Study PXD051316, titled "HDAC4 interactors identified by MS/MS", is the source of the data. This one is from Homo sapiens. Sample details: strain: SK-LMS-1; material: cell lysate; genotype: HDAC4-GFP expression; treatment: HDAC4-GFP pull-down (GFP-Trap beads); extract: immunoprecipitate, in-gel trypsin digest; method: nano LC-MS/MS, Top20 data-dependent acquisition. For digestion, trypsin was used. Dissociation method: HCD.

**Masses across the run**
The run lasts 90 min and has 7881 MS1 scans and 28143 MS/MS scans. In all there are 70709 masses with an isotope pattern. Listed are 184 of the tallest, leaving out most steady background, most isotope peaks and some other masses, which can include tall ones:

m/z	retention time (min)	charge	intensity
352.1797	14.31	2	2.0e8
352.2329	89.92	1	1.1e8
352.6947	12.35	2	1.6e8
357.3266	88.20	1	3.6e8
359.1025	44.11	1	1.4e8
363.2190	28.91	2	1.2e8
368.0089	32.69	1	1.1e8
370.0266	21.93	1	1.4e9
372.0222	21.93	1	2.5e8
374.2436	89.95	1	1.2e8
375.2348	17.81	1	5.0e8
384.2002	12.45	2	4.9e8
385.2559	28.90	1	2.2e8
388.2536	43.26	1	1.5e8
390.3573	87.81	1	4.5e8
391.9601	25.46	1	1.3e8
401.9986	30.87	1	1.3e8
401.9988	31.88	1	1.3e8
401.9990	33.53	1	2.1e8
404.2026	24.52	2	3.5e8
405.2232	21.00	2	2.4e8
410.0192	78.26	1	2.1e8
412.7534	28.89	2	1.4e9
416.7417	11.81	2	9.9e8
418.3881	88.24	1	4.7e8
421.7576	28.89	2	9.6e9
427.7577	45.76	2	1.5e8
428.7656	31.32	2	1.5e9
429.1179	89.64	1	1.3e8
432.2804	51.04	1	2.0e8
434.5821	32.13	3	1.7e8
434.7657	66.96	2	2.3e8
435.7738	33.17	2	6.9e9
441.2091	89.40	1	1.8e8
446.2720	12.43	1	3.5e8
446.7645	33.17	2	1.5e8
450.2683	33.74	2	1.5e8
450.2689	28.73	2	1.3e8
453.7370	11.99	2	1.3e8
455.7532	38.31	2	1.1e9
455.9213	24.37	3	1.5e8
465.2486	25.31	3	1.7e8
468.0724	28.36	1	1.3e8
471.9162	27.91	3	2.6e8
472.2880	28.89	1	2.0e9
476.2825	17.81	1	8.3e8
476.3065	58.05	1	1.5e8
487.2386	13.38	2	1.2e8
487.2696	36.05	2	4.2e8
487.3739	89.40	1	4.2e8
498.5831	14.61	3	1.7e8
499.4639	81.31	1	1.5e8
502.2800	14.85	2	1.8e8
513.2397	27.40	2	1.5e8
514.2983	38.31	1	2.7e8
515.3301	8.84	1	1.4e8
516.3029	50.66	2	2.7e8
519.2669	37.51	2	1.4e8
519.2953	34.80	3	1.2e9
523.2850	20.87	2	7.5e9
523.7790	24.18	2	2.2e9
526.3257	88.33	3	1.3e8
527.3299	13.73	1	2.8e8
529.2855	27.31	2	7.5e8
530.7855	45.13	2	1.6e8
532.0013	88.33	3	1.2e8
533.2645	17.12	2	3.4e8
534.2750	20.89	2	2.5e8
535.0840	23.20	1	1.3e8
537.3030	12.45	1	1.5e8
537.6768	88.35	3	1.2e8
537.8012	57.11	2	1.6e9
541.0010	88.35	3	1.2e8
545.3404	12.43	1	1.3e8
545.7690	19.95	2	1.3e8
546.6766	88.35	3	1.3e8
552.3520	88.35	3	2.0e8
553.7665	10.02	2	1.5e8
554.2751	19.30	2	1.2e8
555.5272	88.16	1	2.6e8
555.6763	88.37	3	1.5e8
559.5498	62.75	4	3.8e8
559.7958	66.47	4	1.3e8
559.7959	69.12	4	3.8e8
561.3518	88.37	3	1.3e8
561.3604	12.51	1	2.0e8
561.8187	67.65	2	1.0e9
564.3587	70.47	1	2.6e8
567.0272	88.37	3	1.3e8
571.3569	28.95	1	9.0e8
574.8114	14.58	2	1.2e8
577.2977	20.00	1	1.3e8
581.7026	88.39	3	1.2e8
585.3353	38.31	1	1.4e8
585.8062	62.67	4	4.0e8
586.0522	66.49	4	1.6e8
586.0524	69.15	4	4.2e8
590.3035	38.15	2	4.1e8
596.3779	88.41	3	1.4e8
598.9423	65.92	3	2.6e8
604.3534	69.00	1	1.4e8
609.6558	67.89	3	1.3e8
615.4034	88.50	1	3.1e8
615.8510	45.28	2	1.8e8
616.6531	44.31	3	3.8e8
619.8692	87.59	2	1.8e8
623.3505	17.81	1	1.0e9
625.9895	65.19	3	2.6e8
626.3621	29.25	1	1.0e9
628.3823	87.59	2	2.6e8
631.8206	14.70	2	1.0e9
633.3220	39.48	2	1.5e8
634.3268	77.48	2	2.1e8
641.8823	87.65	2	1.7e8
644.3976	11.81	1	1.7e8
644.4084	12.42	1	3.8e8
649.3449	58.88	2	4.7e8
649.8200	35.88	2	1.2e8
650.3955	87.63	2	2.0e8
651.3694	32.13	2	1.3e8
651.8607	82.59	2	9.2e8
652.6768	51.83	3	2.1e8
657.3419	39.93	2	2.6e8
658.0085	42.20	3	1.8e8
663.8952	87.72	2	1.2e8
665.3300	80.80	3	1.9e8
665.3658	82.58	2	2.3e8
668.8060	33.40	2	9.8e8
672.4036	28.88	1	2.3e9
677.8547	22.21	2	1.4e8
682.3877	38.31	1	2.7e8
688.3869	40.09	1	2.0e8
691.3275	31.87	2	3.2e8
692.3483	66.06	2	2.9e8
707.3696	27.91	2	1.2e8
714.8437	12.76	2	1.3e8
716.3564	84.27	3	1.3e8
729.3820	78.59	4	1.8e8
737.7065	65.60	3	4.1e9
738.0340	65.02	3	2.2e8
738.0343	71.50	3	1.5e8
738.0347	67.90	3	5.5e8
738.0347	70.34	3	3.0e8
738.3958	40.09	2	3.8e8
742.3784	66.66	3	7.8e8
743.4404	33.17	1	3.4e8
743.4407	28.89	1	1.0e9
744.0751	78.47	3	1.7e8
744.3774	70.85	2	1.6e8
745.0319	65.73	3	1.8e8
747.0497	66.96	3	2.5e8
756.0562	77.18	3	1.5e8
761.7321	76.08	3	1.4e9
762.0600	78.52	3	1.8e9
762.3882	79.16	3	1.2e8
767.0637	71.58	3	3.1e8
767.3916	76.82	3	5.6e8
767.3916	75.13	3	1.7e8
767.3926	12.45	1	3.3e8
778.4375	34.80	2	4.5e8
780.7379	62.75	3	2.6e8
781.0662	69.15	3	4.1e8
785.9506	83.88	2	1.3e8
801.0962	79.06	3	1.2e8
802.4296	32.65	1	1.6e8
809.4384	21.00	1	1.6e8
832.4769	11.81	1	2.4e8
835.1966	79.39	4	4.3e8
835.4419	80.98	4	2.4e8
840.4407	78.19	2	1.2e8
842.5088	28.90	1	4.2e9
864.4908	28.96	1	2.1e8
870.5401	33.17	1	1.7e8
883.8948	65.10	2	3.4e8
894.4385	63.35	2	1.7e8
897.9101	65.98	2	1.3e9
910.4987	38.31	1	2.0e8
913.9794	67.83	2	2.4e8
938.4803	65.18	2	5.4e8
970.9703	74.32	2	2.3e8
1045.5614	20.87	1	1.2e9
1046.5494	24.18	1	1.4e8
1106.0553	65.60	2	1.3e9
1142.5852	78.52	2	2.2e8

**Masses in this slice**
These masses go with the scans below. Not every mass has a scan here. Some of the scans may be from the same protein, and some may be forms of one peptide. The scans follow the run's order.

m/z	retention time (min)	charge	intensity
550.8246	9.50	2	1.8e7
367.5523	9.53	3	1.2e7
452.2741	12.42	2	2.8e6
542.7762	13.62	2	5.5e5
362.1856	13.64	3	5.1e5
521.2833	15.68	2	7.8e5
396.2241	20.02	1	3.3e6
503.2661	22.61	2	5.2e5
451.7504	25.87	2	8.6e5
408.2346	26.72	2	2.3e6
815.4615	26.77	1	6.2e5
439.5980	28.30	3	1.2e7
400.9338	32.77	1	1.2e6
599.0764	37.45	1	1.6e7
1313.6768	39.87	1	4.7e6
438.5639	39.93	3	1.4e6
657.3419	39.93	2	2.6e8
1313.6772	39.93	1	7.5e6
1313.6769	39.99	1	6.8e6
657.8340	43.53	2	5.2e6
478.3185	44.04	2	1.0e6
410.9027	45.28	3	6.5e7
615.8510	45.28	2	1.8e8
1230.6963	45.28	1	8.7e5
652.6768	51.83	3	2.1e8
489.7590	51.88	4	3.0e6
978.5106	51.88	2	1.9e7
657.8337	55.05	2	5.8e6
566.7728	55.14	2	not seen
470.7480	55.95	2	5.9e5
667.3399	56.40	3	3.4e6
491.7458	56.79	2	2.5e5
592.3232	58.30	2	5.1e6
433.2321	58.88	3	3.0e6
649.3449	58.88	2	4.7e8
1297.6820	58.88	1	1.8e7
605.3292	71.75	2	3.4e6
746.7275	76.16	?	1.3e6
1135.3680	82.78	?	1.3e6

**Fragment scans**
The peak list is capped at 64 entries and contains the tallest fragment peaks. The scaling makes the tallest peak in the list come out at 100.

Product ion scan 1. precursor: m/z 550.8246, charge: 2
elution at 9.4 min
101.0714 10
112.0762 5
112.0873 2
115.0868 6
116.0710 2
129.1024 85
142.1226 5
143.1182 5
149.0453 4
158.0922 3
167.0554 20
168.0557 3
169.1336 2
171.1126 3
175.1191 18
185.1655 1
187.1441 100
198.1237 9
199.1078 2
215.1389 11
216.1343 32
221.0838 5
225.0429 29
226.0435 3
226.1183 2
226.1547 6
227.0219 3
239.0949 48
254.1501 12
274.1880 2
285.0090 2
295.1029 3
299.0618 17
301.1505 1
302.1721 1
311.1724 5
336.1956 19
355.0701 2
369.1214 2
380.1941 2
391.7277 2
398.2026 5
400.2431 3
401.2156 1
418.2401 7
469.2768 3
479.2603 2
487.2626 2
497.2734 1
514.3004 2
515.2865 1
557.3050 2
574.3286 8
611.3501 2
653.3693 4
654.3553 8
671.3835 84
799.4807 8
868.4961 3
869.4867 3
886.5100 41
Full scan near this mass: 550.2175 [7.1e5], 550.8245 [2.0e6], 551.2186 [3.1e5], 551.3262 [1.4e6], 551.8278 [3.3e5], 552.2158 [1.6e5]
Peptide call: TISKPK[Formyl]GSVR (strong)
Fragment ions: imm R-NH3 (112.0873), y1-NH3 (158.0922), y1 (175.1191), a2 (187.1441), SK-H2O internal (198.1237), b2 (215.1389), SK internal (216.1343), KP internal (226.1547), PK[Formyl] internal (254.1501), y2 (274.1880), K[Formyl]GS internal (301.1505), b3 (302.1721), PK[Formyl]G internal (311.1724), y6^2+ (336.1956), y7-NH3^2+ (391.7277), PK[Formyl]GS internal (398.2026), y7^2+ (400.2431), y4-NH3 (401.2156), y4 (418.2401), SKPK[Formyl] internal (469.2768), PK[Formyl]GSV internal (497.2734), y5-NH3 (557.3050), y5 (574.3286), y6-H2O (653.3693), y6-NH3 (654.3553), y6 (671.3835), y7 (799.4807), y8-H2O (868.4961), y8-NH3 (869.4867), y8 (886.5100)

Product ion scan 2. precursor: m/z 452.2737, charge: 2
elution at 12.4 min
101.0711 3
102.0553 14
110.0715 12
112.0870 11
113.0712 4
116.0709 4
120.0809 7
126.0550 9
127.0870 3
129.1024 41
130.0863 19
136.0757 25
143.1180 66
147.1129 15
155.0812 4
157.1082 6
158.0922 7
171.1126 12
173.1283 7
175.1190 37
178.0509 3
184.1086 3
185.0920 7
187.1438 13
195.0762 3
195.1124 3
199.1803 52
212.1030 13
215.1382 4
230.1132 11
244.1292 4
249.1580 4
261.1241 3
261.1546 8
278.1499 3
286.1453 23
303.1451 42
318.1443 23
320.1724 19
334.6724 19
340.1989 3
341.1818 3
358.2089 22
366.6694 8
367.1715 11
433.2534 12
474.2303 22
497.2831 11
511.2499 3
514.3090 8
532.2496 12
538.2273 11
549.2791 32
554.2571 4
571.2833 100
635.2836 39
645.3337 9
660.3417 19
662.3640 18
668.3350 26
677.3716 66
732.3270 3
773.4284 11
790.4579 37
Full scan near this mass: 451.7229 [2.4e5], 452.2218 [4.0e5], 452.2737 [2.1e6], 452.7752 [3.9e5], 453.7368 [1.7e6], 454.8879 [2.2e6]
Peptide call: LLYRPNK (very strong)
Protein: Kinase D-interacting substrate of 220 kDa (KIDINS220, Q9ULH0)
Fragment ions: imm R-NH3 (112.0870), y1-H2O (129.1024), y1-NH3 (130.0863), imm Y (136.0757), y1 (147.1129), a2 (199.1803), y2-NH3 (244.1292), y2 (261.1546), y3-H2O (340.1989), y3-NH3 (341.1818), y3 (358.2089), LYR internal (433.2534), y4-NH3 (497.2831), y4 (514.3090), y5-NH3 (660.3417), y5 (677.3716), y6-NH3 (773.4284), y6 (790.4579)

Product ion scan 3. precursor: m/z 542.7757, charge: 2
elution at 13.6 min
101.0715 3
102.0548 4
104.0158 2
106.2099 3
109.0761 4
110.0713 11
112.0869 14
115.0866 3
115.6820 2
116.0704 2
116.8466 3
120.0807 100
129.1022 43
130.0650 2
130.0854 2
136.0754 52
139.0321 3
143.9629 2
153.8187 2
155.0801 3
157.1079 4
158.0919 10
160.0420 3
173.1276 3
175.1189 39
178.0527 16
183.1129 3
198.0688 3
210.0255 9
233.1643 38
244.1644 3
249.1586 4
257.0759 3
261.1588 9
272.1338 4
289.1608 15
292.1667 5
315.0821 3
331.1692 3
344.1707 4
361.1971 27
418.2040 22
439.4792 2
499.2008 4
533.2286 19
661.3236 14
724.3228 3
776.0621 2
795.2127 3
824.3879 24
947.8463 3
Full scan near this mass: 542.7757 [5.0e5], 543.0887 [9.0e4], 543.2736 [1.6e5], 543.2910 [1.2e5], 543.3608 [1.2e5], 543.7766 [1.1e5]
Peptide call: FLYKDENR (very strong)
Protein: RNA-binding protein 12B (RBM12B, Q8IXT5)
Fragment ions: imm E (102.0548), imm R-NH3 (112.0869), imm F (120.0807), imm Y (136.0754), y1-H2O (157.1079), y1-NH3 (158.0919), y1 (175.1189), a2 (233.1643), b2 (261.1588), y2-NH3 (272.1338), y2 (289.1608), YK internal (292.1667), y5^2+ (331.1692), y3 (418.2040), y4 (533.2286), y5 (661.3236), y6 (824.3879)

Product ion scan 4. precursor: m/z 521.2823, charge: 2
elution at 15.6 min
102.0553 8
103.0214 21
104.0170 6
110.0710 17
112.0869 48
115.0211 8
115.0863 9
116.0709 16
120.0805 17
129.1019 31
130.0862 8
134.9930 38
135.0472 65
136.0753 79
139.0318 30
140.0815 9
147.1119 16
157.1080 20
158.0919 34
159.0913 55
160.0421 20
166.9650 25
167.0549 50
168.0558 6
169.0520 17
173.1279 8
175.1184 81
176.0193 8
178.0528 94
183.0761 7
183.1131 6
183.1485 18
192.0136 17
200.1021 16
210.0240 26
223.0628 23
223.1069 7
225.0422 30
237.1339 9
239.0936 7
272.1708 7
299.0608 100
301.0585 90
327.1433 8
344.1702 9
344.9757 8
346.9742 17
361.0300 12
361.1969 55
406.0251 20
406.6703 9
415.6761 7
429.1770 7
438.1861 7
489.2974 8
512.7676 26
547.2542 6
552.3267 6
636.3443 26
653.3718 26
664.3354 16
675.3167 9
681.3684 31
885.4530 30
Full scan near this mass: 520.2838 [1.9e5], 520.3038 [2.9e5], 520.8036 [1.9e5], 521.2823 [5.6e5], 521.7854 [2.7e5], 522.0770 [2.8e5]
Peptide call: RPLQGEWR (very strong)
Protein: RNA-binding protein 12B (RBM12B, Q8IXT5)
Fragment ions: imm E (102.0553), imm R-NH3 (112.0869), y1-H2O (157.1080), y1-NH3 (158.0919), imm W (159.0913), y1 (175.1184), b2-NH3 (237.1339), y2-NH3 (344.1702), y2 (361.1969), precursor-NH3^2+ (512.7676), y4 (547.2542), b5 (552.3267), a6 (653.3718), b6-NH3 (664.3354), y5 (675.3167), b6 (681.3684), y7 (885.4530)

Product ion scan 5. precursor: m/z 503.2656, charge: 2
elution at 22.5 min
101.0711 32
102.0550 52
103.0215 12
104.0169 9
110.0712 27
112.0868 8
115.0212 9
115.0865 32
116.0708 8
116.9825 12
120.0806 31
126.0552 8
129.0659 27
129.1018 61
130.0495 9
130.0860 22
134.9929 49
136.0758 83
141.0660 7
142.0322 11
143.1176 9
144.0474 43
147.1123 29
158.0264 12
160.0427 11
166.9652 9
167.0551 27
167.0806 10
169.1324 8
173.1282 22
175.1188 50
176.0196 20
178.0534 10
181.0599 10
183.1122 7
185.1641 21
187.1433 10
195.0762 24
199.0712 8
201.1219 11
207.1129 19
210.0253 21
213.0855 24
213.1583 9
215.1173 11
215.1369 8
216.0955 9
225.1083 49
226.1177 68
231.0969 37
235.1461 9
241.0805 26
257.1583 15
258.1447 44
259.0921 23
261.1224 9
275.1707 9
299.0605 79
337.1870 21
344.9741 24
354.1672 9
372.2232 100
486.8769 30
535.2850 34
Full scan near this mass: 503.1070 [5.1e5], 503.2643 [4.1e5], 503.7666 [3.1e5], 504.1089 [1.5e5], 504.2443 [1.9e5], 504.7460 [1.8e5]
Peptide call: EEIVYPQK (strong)
Protein: Solute carrier family 53 member 1 (XPR1, Q9UBH6)
Fragment ions: imm Q (101.0711), a1 (102.0550), y1-H2O (129.1018), y1-NH3 (130.0860), imm Y (136.0758), y1 (147.1123), a2 (231.0969), b2-H2O (241.0805), y2-H2O (257.1583), y2-NH3 (258.1447), b2 (259.0921), y2 (275.1707), b3-H2O (354.1672), y3 (372.2232), y4 (535.2850)

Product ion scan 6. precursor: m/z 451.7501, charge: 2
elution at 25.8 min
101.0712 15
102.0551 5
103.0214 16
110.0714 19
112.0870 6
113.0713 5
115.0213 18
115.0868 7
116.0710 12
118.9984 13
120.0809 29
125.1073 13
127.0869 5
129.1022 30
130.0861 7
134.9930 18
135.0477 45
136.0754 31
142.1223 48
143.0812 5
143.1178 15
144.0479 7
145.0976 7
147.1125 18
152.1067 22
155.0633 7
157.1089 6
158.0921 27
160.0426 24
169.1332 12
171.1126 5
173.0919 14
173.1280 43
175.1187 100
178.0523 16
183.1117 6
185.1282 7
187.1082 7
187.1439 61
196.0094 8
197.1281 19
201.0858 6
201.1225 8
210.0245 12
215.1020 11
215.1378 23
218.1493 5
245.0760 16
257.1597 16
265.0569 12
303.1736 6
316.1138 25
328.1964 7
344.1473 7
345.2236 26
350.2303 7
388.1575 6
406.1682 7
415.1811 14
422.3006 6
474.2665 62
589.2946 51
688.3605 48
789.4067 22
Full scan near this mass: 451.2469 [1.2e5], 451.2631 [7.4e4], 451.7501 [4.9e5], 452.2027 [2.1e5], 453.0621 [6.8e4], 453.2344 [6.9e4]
Peptide call: LTVDEAVR (very strong)
Protein: Plectin (PLEC, Q15149)
Fragment ions: imm E (102.0551), imm R-NH3 (112.0870), y1-H2O (157.1089), y1-NH3 (158.0921), y1 (175.1187), a2 (187.1439), b2-H2O (197.1281), b2 (215.1378), y2-NH3 (257.1597), DEA internal (316.1138), y3-NH3 (328.1964), VDE internal (344.1473), y3 (345.2236), VDEA internal (415.1811), y4 (474.2665), y5 (589.2946), y6 (688.3605), y7 (789.4067)

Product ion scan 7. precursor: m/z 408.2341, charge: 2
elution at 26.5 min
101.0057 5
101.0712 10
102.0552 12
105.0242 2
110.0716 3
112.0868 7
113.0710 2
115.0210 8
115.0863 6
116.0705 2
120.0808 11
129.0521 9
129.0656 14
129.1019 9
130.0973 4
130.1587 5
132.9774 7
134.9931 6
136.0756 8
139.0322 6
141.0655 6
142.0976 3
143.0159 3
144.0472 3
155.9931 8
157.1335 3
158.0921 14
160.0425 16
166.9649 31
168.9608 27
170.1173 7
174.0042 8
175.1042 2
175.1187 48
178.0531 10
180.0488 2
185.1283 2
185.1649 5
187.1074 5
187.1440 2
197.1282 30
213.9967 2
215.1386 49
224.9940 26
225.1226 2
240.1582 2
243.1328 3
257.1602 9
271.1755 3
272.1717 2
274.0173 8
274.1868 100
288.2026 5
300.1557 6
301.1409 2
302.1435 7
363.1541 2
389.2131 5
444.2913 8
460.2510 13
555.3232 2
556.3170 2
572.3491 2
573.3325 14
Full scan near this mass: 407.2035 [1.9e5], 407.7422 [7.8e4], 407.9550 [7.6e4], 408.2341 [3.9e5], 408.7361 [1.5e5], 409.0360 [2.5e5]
Peptide call: EIIADVR (very strong)
Protein: Kinase D-interacting substrate of 220 kDa (KIDINS220, Q9ULH0)
Fragment ions: a1 (102.0552), imm R-NH3 (112.0868), IA-CO internal (157.1335), y1-NH3 (158.0921), y1 (175.1187), IA internal (185.1283), a2 (215.1386), b2-H2O (225.1226), b2 (243.1328), y2-NH3 (257.1602), y2 (274.1868), IAD internal (300.1557), y3 (389.2131), y4 (460.2510), y5-H2O (555.3232), y5 (573.3325)

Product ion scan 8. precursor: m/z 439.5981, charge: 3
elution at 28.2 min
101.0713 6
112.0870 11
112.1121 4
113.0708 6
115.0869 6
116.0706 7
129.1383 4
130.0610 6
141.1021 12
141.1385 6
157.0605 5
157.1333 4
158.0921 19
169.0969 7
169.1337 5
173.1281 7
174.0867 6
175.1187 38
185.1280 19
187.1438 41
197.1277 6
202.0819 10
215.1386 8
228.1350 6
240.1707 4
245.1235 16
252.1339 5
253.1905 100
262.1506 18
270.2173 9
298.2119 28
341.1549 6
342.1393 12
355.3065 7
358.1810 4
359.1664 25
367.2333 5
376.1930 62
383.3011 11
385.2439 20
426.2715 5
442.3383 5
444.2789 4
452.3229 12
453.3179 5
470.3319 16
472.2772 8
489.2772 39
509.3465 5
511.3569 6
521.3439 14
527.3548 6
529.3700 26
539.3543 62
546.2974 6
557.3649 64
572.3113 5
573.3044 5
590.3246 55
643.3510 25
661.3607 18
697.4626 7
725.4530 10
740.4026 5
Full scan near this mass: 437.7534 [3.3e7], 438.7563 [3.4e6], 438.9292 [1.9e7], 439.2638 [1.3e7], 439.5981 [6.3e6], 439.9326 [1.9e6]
Peptide call: no peptide assigned

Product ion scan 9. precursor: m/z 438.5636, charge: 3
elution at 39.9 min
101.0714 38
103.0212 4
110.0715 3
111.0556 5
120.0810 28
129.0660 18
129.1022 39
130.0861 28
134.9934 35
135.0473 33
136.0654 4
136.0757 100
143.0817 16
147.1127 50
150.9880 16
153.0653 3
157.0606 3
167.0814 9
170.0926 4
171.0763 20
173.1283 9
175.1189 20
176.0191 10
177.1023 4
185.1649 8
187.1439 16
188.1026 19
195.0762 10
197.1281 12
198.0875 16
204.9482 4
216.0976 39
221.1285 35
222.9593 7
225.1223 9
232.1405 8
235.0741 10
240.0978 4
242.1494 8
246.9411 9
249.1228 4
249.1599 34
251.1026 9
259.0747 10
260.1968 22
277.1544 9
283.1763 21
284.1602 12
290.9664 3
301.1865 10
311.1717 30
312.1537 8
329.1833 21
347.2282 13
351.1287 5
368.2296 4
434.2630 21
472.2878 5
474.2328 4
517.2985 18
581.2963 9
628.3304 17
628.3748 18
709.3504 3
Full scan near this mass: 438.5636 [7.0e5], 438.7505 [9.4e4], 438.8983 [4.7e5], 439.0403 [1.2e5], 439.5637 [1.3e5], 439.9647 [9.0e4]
Peptide call: NTLYLQM[Oxidation]SSLK (very strong)
Fragment ions: imm Q (101.0714), y1-H2O (129.1022), y1-NH3 (130.0861), imm Y (136.0757), y1 (147.1127), a2 (188.1026), b2-H2O (198.0875), b2 (216.0976), y2 (260.1968), a3 (301.1865), b3-H2O (311.1717), b3-NH3 (312.1537), b3 (329.1833), y3 (347.2282), y4 (434.2630), b4-H2O (474.2328), y5-CH4SO (517.2985), y5 (581.2963), y6 (709.3504)

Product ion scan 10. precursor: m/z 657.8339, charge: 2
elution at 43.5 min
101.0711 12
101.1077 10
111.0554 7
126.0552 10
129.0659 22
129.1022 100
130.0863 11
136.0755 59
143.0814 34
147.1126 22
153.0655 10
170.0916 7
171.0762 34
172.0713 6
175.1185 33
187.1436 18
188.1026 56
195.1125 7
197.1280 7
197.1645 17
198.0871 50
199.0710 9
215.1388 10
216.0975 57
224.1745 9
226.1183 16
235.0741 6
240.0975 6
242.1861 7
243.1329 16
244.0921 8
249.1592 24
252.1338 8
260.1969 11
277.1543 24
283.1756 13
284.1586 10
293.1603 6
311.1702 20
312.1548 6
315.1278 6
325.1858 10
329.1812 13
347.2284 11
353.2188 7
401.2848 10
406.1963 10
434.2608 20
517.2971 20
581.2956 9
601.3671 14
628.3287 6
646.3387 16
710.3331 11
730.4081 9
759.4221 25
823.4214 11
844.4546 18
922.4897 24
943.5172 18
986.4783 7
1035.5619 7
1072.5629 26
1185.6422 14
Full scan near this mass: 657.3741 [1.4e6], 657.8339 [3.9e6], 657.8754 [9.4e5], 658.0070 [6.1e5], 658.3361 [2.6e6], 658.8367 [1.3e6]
Against scan 9, the neutral mass is about 0.98 Da heavier. The peaks in common include scan 9's b2, b3, y1, y2, y3, y4 and y5. Moved by the same mass: that scan's y6 to 710.3331.
Peptide call: NTLYLQ[Deamidated]M[Oxidation]SSLK (very strong)
Fragment ions: imm K (101.1077), y1-H2O (129.1022), y1-NH3 (130.0863), imm Y (136.0755), y1 (147.1126), a2 (188.1026), b2-H2O (198.0871), b2-NH3 (199.0710), b2 (216.0975), y2-H2O (242.1861), y2 (260.1969), b3-H2O (311.1702), b3-NH3 (312.1548), b3 (329.1812), y3 (347.2284), YLQ[Deamidated] internal (406.1963), y4 (434.2608), y5-CH4SO (517.2971), y5 (581.2956), y6-CH4SO (646.3387), y6 (710.3331), y7-CH4SO (759.4221), y7 (823.4214), y8-CH4SO (922.4897), y8 (986.4783)

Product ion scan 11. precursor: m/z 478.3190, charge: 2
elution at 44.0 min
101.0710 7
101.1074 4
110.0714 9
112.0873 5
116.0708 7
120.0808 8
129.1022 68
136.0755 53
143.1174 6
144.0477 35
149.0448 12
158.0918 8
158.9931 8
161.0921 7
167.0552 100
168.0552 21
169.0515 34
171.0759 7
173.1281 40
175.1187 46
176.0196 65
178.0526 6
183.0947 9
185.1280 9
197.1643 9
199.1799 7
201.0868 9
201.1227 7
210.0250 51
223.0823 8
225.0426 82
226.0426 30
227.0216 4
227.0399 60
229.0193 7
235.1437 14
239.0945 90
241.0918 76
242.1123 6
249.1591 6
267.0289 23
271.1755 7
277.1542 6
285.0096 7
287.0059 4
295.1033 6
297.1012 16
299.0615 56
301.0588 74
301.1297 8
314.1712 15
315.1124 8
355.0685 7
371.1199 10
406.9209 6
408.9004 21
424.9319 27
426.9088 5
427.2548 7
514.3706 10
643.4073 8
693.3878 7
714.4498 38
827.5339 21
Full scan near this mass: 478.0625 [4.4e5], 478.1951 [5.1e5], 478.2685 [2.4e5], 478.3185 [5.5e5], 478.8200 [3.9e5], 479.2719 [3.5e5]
Peptide call: KLAELLLR (strong)
Protein: Kinase D-interacting substrate of 220 kDa (KIDINS220, Q9ULH0)
Fragment ions: a1 (101.1074), imm R-NH3 (112.0873), y1-NH3 (158.0918), y1 (175.1187), y2-NH3 (271.1755), y4 (514.3706), y5 (643.4073), y6 (714.4498), y7 (827.5339)

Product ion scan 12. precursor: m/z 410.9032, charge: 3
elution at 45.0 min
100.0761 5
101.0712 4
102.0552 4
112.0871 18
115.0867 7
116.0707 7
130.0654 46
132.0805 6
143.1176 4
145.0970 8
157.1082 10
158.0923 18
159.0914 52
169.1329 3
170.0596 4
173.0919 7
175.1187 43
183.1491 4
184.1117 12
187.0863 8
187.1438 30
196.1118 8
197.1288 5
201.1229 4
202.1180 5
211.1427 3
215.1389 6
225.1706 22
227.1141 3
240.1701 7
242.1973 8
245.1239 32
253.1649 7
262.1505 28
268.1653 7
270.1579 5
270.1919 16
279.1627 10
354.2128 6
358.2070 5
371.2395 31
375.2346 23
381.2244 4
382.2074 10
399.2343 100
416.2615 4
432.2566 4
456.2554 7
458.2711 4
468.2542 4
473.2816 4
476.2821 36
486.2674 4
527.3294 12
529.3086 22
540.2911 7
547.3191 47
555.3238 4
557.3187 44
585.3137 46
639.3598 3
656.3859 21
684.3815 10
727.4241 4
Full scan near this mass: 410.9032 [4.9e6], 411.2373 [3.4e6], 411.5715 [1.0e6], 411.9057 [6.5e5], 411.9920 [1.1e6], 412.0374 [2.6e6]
Peptide call: RIEWLSLASR (strong); alternatively RIEWLSALSR (very weak)
Protein: von Willebrand factor A domain-containing protein 3A (VWA3A, A6NCI4)
Fragment ions for the leading candidate: imm E (102.0552), imm R-NH3 (112.0871), y1-H2O (157.1082), y1-NH3 (158.0923), imm W (159.0914), y1 (175.1187), LS internal (201.1229), a2 (242.1973), y2-NH3 (245.1239), b2-NH3 (253.1649), y2 (262.1505), b2 (270.1919), a3 (371.2395), b3-H2O (381.2244), b3-NH3 (382.2074), b3 (399.2343), a4 (557.3187), b4 (585.3137)

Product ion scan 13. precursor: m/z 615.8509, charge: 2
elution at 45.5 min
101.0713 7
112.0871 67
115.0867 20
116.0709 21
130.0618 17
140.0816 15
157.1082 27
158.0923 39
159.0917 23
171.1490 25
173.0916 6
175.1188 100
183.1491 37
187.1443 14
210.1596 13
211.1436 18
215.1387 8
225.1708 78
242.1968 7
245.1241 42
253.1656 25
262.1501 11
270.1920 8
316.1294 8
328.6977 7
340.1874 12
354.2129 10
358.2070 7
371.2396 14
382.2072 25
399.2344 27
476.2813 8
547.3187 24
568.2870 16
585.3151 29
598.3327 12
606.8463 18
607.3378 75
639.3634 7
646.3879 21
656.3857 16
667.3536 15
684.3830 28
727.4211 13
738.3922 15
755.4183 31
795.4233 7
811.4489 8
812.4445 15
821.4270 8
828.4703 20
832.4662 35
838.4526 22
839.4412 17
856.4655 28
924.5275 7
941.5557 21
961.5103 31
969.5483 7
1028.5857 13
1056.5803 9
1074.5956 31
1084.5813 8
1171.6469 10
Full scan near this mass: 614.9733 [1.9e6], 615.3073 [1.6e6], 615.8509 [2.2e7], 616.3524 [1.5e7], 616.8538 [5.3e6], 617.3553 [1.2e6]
Same neutral mass as scan 12, at another charge and at about the same time. Shared peaks include scan 12's b2, b3, b4, y1 and y2.
Peptide call: RIEWLSLASR (strong); alternatively RIEWLSALSR (very weak)
Protein: von Willebrand factor A domain-containing protein 3A (VWA3A, A6NCI4)
Fragment ions for the leading candidate: imm R-NH3 (112.0871), y1-H2O (157.1082), y1-NH3 (158.0923), imm W (159.0917), y1 (175.1188), a2 (242.1968), y2-NH3 (245.1241), b2-NH3 (253.1656), y2 (262.1501), b2 (270.1920), EW internal (316.1294), a3 (371.2396), b3-NH3 (382.2072), b3 (399.2344), b4-NH3 (568.2870), b4 (585.3151), precursor-H2O^2+ (606.8463), precursor-NH3^2+ (607.3378), y6 (646.3879), y7 (832.4662), a8 (941.5557), y8 (961.5103), b8 (969.5483), a9 (1028.5857), b9 (1056.5803), y9 (1074.5956)

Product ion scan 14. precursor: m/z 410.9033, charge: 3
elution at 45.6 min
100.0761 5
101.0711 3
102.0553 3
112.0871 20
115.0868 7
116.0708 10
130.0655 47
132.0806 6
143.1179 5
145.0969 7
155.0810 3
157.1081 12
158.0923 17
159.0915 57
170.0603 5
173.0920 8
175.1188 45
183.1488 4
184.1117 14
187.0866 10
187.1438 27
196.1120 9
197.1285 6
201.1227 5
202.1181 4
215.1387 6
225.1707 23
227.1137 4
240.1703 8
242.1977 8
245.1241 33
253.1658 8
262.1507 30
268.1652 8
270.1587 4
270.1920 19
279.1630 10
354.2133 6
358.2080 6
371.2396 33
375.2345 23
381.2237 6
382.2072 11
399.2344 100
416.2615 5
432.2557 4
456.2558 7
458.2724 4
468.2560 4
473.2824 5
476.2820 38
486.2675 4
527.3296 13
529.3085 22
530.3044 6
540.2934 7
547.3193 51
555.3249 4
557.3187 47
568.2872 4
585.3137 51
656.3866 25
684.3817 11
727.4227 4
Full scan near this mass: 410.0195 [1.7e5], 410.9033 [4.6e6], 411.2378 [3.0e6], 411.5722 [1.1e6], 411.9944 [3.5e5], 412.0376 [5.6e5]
The same precursor as scan 12. Shared peaks include scan 12's b2, b3, b4, y1 and y2.
Peptide call: RIEWLSLASR (strong); alternatively RIEWLSALSR (very weak)
Protein: von Willebrand factor A domain-containing protein 3A (VWA3A, A6NCI4)
Fragment ions for the leading candidate: imm E (102.0553), imm R-NH3 (112.0871), y1-H2O (157.1081), y1-NH3 (158.0923), imm W (159.0915), y1 (175.1188), LS internal (201.1227), a2 (242.1977), y2-NH3 (245.1241), b2-NH3 (253.1658), y2 (262.1507), b2 (270.1920), a3 (371.2396), b3-H2O (381.2237), b3-NH3 (382.2072), b3 (399.2344), a4 (557.3187), b4-NH3 (568.2872), b4 (585.3137)

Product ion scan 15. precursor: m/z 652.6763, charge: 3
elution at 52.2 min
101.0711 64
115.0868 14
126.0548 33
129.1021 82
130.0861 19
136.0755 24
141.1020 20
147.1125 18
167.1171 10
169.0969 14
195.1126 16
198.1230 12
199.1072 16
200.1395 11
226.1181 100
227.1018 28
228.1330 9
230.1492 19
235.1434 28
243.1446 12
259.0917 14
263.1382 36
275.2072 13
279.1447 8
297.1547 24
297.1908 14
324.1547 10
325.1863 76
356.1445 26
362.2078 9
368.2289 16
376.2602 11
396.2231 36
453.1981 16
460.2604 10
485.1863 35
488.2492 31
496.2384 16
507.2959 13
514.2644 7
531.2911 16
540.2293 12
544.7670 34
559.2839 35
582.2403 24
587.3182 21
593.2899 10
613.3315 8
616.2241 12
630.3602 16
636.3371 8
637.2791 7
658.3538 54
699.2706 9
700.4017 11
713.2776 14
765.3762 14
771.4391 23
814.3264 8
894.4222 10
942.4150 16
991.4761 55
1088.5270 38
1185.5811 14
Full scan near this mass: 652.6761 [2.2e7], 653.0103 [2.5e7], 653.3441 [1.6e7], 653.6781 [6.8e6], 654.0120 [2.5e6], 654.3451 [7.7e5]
Peptide call: APQVYVLPPPEEEMTKK (very strong)
Fragment ions: imm Q (101.0711), y1-H2O (129.1021), y1-NH3 (130.0861), imm Y (136.0755), a2 (141.1020), y1 (147.1125), b2 (169.0969), y2 (275.2072), b3-H2O (279.1447), b3 (297.1547), PPE internal (324.1547), PQV internal (325.1863), PEE internal (356.1445), VYV internal (362.2078), a4 (368.2289), b4 (396.2231), PPEE internal (453.1981), PEEE internal (485.1863), PQVY internal (488.2492), y8^2+ (496.2384), y4 (507.2959), a5 (531.2911), y9^2+ (544.7670), b5 (559.2839), PPEEE internal (582.2403), PQVYV internal (587.3182), y10^2+ (593.2899), PEEEM internal (616.2241), a6 (630.3602), y5 (636.3371), b6 (658.3538), PQVYVL internal (700.4017), PPEEEM internal (713.2776), y6 (765.3762), b7 (771.4391), y7 (894.4222), y8 (991.4761), y9 (1088.5270), y10 (1185.5811)

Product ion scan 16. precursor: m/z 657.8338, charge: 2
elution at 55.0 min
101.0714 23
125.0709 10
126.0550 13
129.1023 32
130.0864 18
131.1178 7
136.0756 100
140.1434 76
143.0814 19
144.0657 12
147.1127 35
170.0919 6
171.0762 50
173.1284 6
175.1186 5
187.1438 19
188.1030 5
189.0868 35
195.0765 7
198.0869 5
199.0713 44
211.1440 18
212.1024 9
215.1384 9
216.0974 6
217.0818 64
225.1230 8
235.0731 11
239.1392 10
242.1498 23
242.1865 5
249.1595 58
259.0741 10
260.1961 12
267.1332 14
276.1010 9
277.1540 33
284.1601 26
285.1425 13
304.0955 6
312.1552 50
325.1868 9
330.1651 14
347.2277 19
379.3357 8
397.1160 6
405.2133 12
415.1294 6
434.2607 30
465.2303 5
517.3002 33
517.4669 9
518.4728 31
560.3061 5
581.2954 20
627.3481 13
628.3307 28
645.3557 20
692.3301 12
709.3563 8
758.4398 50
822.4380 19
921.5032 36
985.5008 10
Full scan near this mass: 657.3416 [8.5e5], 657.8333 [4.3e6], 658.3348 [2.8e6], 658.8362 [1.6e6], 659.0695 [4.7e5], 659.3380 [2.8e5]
Same precursor as scan 10, but 11 min later. A modification may sit on another residue here, which would move the fragments between the two sites. The peaks in common include scan 10's y1, y2, y3, y4 and y5.
Peptide call: N[Deamidated]TLYLQM[Oxidation]SSLK (very strong)
Fragment ions: imm Q (101.0714), y1-H2O (129.1023), y1-NH3 (130.0864), imm Y (136.0756), y1 (147.1127), a2 (189.0868), b2-H2O (199.0713), b2 (217.0818), y2-H2O (242.1865), y2 (260.1961), b3-H2O (312.1552), b3 (330.1651), y3 (347.2277), YLQ internal (405.2133), y4 (434.2607), y5-CH4SO (517.3002), y5 (581.2954), y6-CH4SO (645.3557), y6-NH3 (692.3301), y6 (709.3563), y7-CH4SO (758.4398), y7 (822.4380), y8-CH4SO (921.5032), y8 (985.5008)

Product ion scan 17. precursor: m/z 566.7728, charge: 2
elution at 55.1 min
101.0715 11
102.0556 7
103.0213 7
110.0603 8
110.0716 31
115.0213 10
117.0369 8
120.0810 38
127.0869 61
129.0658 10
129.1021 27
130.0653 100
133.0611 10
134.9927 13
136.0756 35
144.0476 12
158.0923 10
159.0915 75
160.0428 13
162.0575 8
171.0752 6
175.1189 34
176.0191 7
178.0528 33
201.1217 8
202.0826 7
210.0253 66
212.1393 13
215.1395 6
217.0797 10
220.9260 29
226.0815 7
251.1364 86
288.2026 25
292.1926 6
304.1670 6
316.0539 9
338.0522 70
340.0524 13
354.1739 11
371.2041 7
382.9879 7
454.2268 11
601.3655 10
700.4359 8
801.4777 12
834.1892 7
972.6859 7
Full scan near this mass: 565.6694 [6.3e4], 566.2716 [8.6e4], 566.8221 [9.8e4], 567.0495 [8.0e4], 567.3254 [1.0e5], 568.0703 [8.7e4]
Peptide call: unknown

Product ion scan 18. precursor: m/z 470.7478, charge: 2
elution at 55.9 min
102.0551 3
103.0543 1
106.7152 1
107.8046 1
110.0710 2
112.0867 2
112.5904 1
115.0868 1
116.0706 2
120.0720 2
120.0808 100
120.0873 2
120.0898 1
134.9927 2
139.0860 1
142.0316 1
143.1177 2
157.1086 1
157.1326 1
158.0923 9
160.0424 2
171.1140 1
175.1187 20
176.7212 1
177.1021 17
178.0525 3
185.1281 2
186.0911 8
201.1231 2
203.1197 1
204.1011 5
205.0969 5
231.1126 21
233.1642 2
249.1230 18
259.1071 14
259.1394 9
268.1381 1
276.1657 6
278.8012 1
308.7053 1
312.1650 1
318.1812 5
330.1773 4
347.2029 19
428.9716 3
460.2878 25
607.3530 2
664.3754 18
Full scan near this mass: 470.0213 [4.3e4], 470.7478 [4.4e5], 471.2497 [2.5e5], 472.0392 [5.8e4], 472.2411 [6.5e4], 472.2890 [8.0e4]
Peptide call: EFGFLATR (very strong)
Protein: Kinase D-interacting substrate of 220 kDa (KIDINS220, Q9ULH0)
Fragment ions: a1 (102.0551), imm R-NH3 (112.0867), imm F (120.0808), y1-H2O (157.1086), LA-CO internal (157.1326), y1-NH3 (158.0923), y1 (175.1187), FG-CO internal (177.1021), LA internal (185.1281), FG internal (205.0969), a2 (249.1230), b2-H2O (259.1071), y2-NH3 (259.1394), y2 (276.1657), GFL internal (318.1812), y3-NH3 (330.1773), y3 (347.2029), y4 (460.2878), y5 (607.3530), y6 (664.3754)

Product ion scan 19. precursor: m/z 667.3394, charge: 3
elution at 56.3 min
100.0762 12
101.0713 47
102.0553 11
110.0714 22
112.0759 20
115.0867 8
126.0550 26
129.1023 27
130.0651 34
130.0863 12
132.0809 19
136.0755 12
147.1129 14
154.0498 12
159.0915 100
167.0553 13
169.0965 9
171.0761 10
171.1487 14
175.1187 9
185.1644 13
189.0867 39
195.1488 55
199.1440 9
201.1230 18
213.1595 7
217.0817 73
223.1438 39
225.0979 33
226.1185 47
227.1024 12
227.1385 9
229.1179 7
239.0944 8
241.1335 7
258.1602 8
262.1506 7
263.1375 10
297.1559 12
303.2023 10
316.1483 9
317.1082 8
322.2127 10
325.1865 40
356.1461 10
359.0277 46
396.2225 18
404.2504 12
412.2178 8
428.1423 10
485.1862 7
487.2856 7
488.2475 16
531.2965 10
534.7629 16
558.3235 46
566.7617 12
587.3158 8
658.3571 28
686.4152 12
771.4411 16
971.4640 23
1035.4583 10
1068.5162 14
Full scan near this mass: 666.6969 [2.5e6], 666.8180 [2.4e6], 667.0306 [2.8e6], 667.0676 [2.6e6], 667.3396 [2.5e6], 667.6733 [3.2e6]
Peptide call: APQVYVLPPPEEEM[Oxidation]TK[Formyl]K (weak)
Fragment ions: imm Q (101.0713), imm E (102.0553), y1-H2O (129.1023), y1-NH3 (130.0863), imm Y (136.0755), y1 (147.1129), b2 (169.0965), b3 (297.1559), y2 (303.2023), b4 (396.2225), y3 (404.2504), y4-CH4SO (487.2856), y9-CH4SO^2+ (534.7629), y9^2+ (566.7617), b6 (658.3571), b7 (771.4411), y8-CH4SO (971.4640), y8 (1035.4583), y9-CH4SO (1068.5162)

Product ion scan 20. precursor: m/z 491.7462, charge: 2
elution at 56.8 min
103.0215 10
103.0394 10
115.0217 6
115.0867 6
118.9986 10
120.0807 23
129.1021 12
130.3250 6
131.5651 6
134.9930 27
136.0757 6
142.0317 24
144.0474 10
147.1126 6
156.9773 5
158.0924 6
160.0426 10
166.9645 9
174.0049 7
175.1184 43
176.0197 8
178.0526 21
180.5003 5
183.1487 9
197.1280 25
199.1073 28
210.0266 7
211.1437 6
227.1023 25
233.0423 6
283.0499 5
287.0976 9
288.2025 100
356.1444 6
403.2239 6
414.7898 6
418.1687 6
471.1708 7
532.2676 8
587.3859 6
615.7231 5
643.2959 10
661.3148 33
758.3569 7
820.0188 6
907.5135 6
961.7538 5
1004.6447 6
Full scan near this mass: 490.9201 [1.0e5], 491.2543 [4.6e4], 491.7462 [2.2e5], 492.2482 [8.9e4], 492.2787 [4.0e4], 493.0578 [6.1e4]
Peptide call: [Gln->pyro-Glu]-QLPEEDLR (very strong)
Protein: RNA-binding protein 12B (RBM12B, Q8IXT5)
Fragment ions: y1-NH3 (158.0924), y1 (175.1184), a2 (197.1280), y2 (288.2025), PEE internal (356.1444), y3 (403.2239), PEED internal (471.1708), y4 (532.2676), y5-H2O (643.2959), y5 (661.3148), y6 (758.3569)

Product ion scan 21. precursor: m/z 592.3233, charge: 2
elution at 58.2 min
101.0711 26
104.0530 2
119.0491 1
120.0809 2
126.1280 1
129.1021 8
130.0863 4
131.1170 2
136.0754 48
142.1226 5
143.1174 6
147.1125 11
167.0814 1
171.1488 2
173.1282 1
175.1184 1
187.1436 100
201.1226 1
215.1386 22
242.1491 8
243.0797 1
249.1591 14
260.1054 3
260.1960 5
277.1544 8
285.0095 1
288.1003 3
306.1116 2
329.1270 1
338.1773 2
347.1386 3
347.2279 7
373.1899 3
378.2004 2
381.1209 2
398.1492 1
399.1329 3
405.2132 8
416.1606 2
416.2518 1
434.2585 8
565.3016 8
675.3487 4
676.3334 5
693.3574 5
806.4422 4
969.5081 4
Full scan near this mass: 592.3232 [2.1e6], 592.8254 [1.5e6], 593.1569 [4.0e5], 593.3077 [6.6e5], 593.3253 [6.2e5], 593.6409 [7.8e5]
Compared with scan 9, this peptide measures about 130.04 Da lighter. Shared peaks include that scan's y1, y2, y3 and y4.
Peptide call: TLYLQMSSLK (very strong)
Fragment ions: imm Q (101.0711), imm M (104.0530), y1-H2O (129.1021), y1-NH3 (130.0863), imm Y (136.0754), y1 (147.1125), SL-CO internal (173.1282), a2 (187.1436), SL internal (201.1226), b2 (215.1386), LQ internal (242.1491), LY-CO internal (249.1591), QM internal (260.1054), y2 (260.1960), LY internal (277.1544), MSS-H2O internal (288.1003), MSS internal (306.1116), QMS-H2O internal (329.1270), y6-H2O^2+ (338.1773), QMS internal (347.1386), y3 (347.2279), LQM internal (373.1899), b3 (378.2004), YLQ internal (405.2132), y4-H2O (416.2518), y4 (434.2585), y5 (565.3016), y6-H2O (675.3487), y6-NH3 (676.3334), y6 (693.3574), y7 (806.4422), y8 (969.5081)

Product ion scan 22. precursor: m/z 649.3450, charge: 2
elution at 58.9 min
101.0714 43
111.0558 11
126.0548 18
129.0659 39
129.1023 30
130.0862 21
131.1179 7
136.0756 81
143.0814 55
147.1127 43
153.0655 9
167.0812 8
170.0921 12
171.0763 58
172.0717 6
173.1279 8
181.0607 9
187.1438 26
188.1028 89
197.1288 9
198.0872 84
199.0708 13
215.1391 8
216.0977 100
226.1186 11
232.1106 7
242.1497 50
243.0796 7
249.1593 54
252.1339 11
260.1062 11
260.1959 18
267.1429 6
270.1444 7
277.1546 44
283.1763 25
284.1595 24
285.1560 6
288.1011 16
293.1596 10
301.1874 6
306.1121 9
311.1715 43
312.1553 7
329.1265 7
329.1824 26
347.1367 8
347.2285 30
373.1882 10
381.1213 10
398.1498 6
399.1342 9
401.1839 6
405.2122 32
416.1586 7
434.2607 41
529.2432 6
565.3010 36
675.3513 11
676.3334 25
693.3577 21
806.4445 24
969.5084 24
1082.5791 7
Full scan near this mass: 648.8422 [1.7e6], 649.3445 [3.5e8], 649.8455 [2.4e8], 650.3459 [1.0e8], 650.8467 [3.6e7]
Against scan 9, this peptide measures about 15.99 Da lighter. Recurring here: that scan's b2, b3, y1, y2, y3 and y4. Shifted by that mass: that scan's y5 to 565.3010, y6 to 693.3577.
Peptide call: NTLYLQMSSLK (very strong)
Fragment ions: imm Q (101.0714), y1-H2O (129.1023), y1-NH3 (130.0862), imm Y (136.0756), y1 (147.1127), TL-CO internal (187.1438), a2 (188.1028), TL-H2O internal (197.1288), b2-H2O (198.0872), b2-NH3 (199.0708), TL internal (215.1391), b2 (216.0977), QM-CO internal (232.1106), LQ internal (242.1497), LY-CO internal (249.1593), QM internal (260.1062), y2 (260.1959), LY internal (277.1546), MSS-H2O internal (288.1011), a3 (301.1874), MSS internal (306.1121), b3-H2O (311.1715), b3-NH3 (312.1553), QMS-H2O internal (329.1265), b3 (329.1824), QMS internal (347.1367), y3 (347.2285), LQM internal (373.1882), YLQ internal (405.2122), y4 (434.2607), y5 (565.3010), y6-H2O (675.3513), y6-NH3 (676.3334), y6 (693.3577), y7 (806.4445), y8 (969.5084)

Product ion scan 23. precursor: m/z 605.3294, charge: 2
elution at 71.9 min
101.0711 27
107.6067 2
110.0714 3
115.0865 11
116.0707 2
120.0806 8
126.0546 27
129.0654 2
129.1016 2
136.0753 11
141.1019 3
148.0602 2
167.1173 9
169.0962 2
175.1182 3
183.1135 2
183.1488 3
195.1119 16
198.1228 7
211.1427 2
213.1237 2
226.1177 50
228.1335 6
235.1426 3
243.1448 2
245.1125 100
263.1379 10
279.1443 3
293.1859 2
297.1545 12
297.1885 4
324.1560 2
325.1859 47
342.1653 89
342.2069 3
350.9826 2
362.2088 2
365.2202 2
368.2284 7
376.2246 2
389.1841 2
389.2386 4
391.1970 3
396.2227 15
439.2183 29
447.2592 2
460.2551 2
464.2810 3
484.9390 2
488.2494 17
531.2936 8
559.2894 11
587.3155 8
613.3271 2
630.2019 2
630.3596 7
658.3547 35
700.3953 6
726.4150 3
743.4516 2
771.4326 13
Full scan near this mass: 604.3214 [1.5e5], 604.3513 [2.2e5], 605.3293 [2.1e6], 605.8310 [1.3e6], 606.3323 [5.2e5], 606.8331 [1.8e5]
Compared with scan 15, the neutral mass is about 746.36 Da lighter. Recurring here: that scan's b2, b3, b4, b5, b6 and b7. Shifted by that mass: that scan's y7 to 148.0602 (y1 here), y8 to 245.1125 (y2 here), y9 to 342.1653 (y3 here), y10 to 439.2183 (y4 here).
Peptide call: APQVYVLPPPE (very strong)
Fragment ions: imm Q (101.0711), imm Y (136.0753), a2 (141.1019), y1 (148.0602), PP-CO internal (167.1173), b2 (169.0962), LP-CO internal (183.1488), PP internal (195.1119), PQ-CO internal (198.1228), LP internal (211.1427), PQ internal (226.1177), QV internal (228.1335), VY-CO internal (235.1426), y2 (245.1125), VY internal (263.1379), b3-H2O (279.1443), b3 (297.1545), y3-H2O (324.1560), PQV internal (325.1859), y3 (342.1653), VYV internal (362.2088), a4 (368.2284), YVL internal (376.2246), QVY internal (391.1970), b4 (396.2227), y4 (439.2183), PQVY internal (488.2494), a5 (531.2936), b5 (559.2894), PQVYV internal (587.3155), a6 (630.3596), b6 (658.3547), b7 (771.4326)

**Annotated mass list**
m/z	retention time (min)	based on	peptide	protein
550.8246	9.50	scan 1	TISKPK[Formyl]GSVR	-
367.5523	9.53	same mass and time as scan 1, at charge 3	TISKPK[Formyl]GSVR	-
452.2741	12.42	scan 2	LLYRPNK	KIDINS220
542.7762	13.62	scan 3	FLYKDENR	RBM12B
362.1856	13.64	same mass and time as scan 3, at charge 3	FLYKDENR	RBM12B
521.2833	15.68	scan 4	RPLQGEWR	RBM12B
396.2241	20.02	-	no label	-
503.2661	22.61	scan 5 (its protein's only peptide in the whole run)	EEIVYPQK	XPR1 (rests on one peptide)
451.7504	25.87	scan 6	LTVDEAVR	PLEC
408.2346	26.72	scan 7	EIIADVR	KIDINS220
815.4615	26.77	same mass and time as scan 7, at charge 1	EIIADVR	KIDINS220
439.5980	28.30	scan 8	no label	-
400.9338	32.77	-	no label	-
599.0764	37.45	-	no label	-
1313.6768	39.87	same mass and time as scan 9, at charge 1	NTLYLQM[Oxidation]SSLK	-
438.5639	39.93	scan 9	NTLYLQM[Oxidation]SSLK	-
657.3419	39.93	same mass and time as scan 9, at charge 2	NTLYLQM[Oxidation]SSLK	-
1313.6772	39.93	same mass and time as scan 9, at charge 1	NTLYLQM[Oxidation]SSLK	-
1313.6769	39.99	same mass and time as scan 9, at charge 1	NTLYLQM[Oxidation]SSLK	-
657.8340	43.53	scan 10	NTLYLQ[Deamidated]M[Oxidation]SSLK	-
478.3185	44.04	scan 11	KLAELLLR	KIDINS220
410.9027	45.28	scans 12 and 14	RIEWLSLASR	VWA3A
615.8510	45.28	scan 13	RIEWLSLASR	VWA3A
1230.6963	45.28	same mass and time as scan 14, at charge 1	RIEWLSLASR	VWA3A
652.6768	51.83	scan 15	APQVYVLPPPEEEMTKK	-
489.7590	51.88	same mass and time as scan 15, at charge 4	APQVYVLPPPEEEMTKK	-
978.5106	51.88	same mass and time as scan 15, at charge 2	APQVYVLPPPEEEMTKK	-
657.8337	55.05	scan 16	N[Deamidated]TLYLQM[Oxidation]SSLK	-
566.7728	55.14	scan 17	no label	-
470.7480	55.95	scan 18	EFGFLATR	KIDINS220
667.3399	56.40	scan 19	APQVYVLPPPEEEM[Oxidation]TK[Formyl]K (only a guess)	-
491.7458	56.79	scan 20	[Gln->pyro-Glu]-QLPEEDLR	RBM12B
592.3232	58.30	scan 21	TLYLQMSSLK	-
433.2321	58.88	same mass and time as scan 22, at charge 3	NTLYLQMSSLK	-
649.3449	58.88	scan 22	NTLYLQMSSLK	-
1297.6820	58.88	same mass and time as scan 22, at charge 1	NTLYLQMSSLK	-
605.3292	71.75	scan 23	APQVYVLPPPE	-
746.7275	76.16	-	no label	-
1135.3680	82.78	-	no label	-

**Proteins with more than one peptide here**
- Scans 2, 7, 11 and 18: 4 peptides of Kinase D-interacting substrate of 220 kDa (KIDINS220, Q9ULH0). These scans cover residues 382-389, 396-402, 628-635 and 1060-1066 of its 1771 residues.
- Scans 3, 4 and 20: 3 peptides of RNA-binding protein 12B (RBM12B, Q8IXT5). These scans cover residues 316-323, 685-692 and 845-852 of its 1001 residues.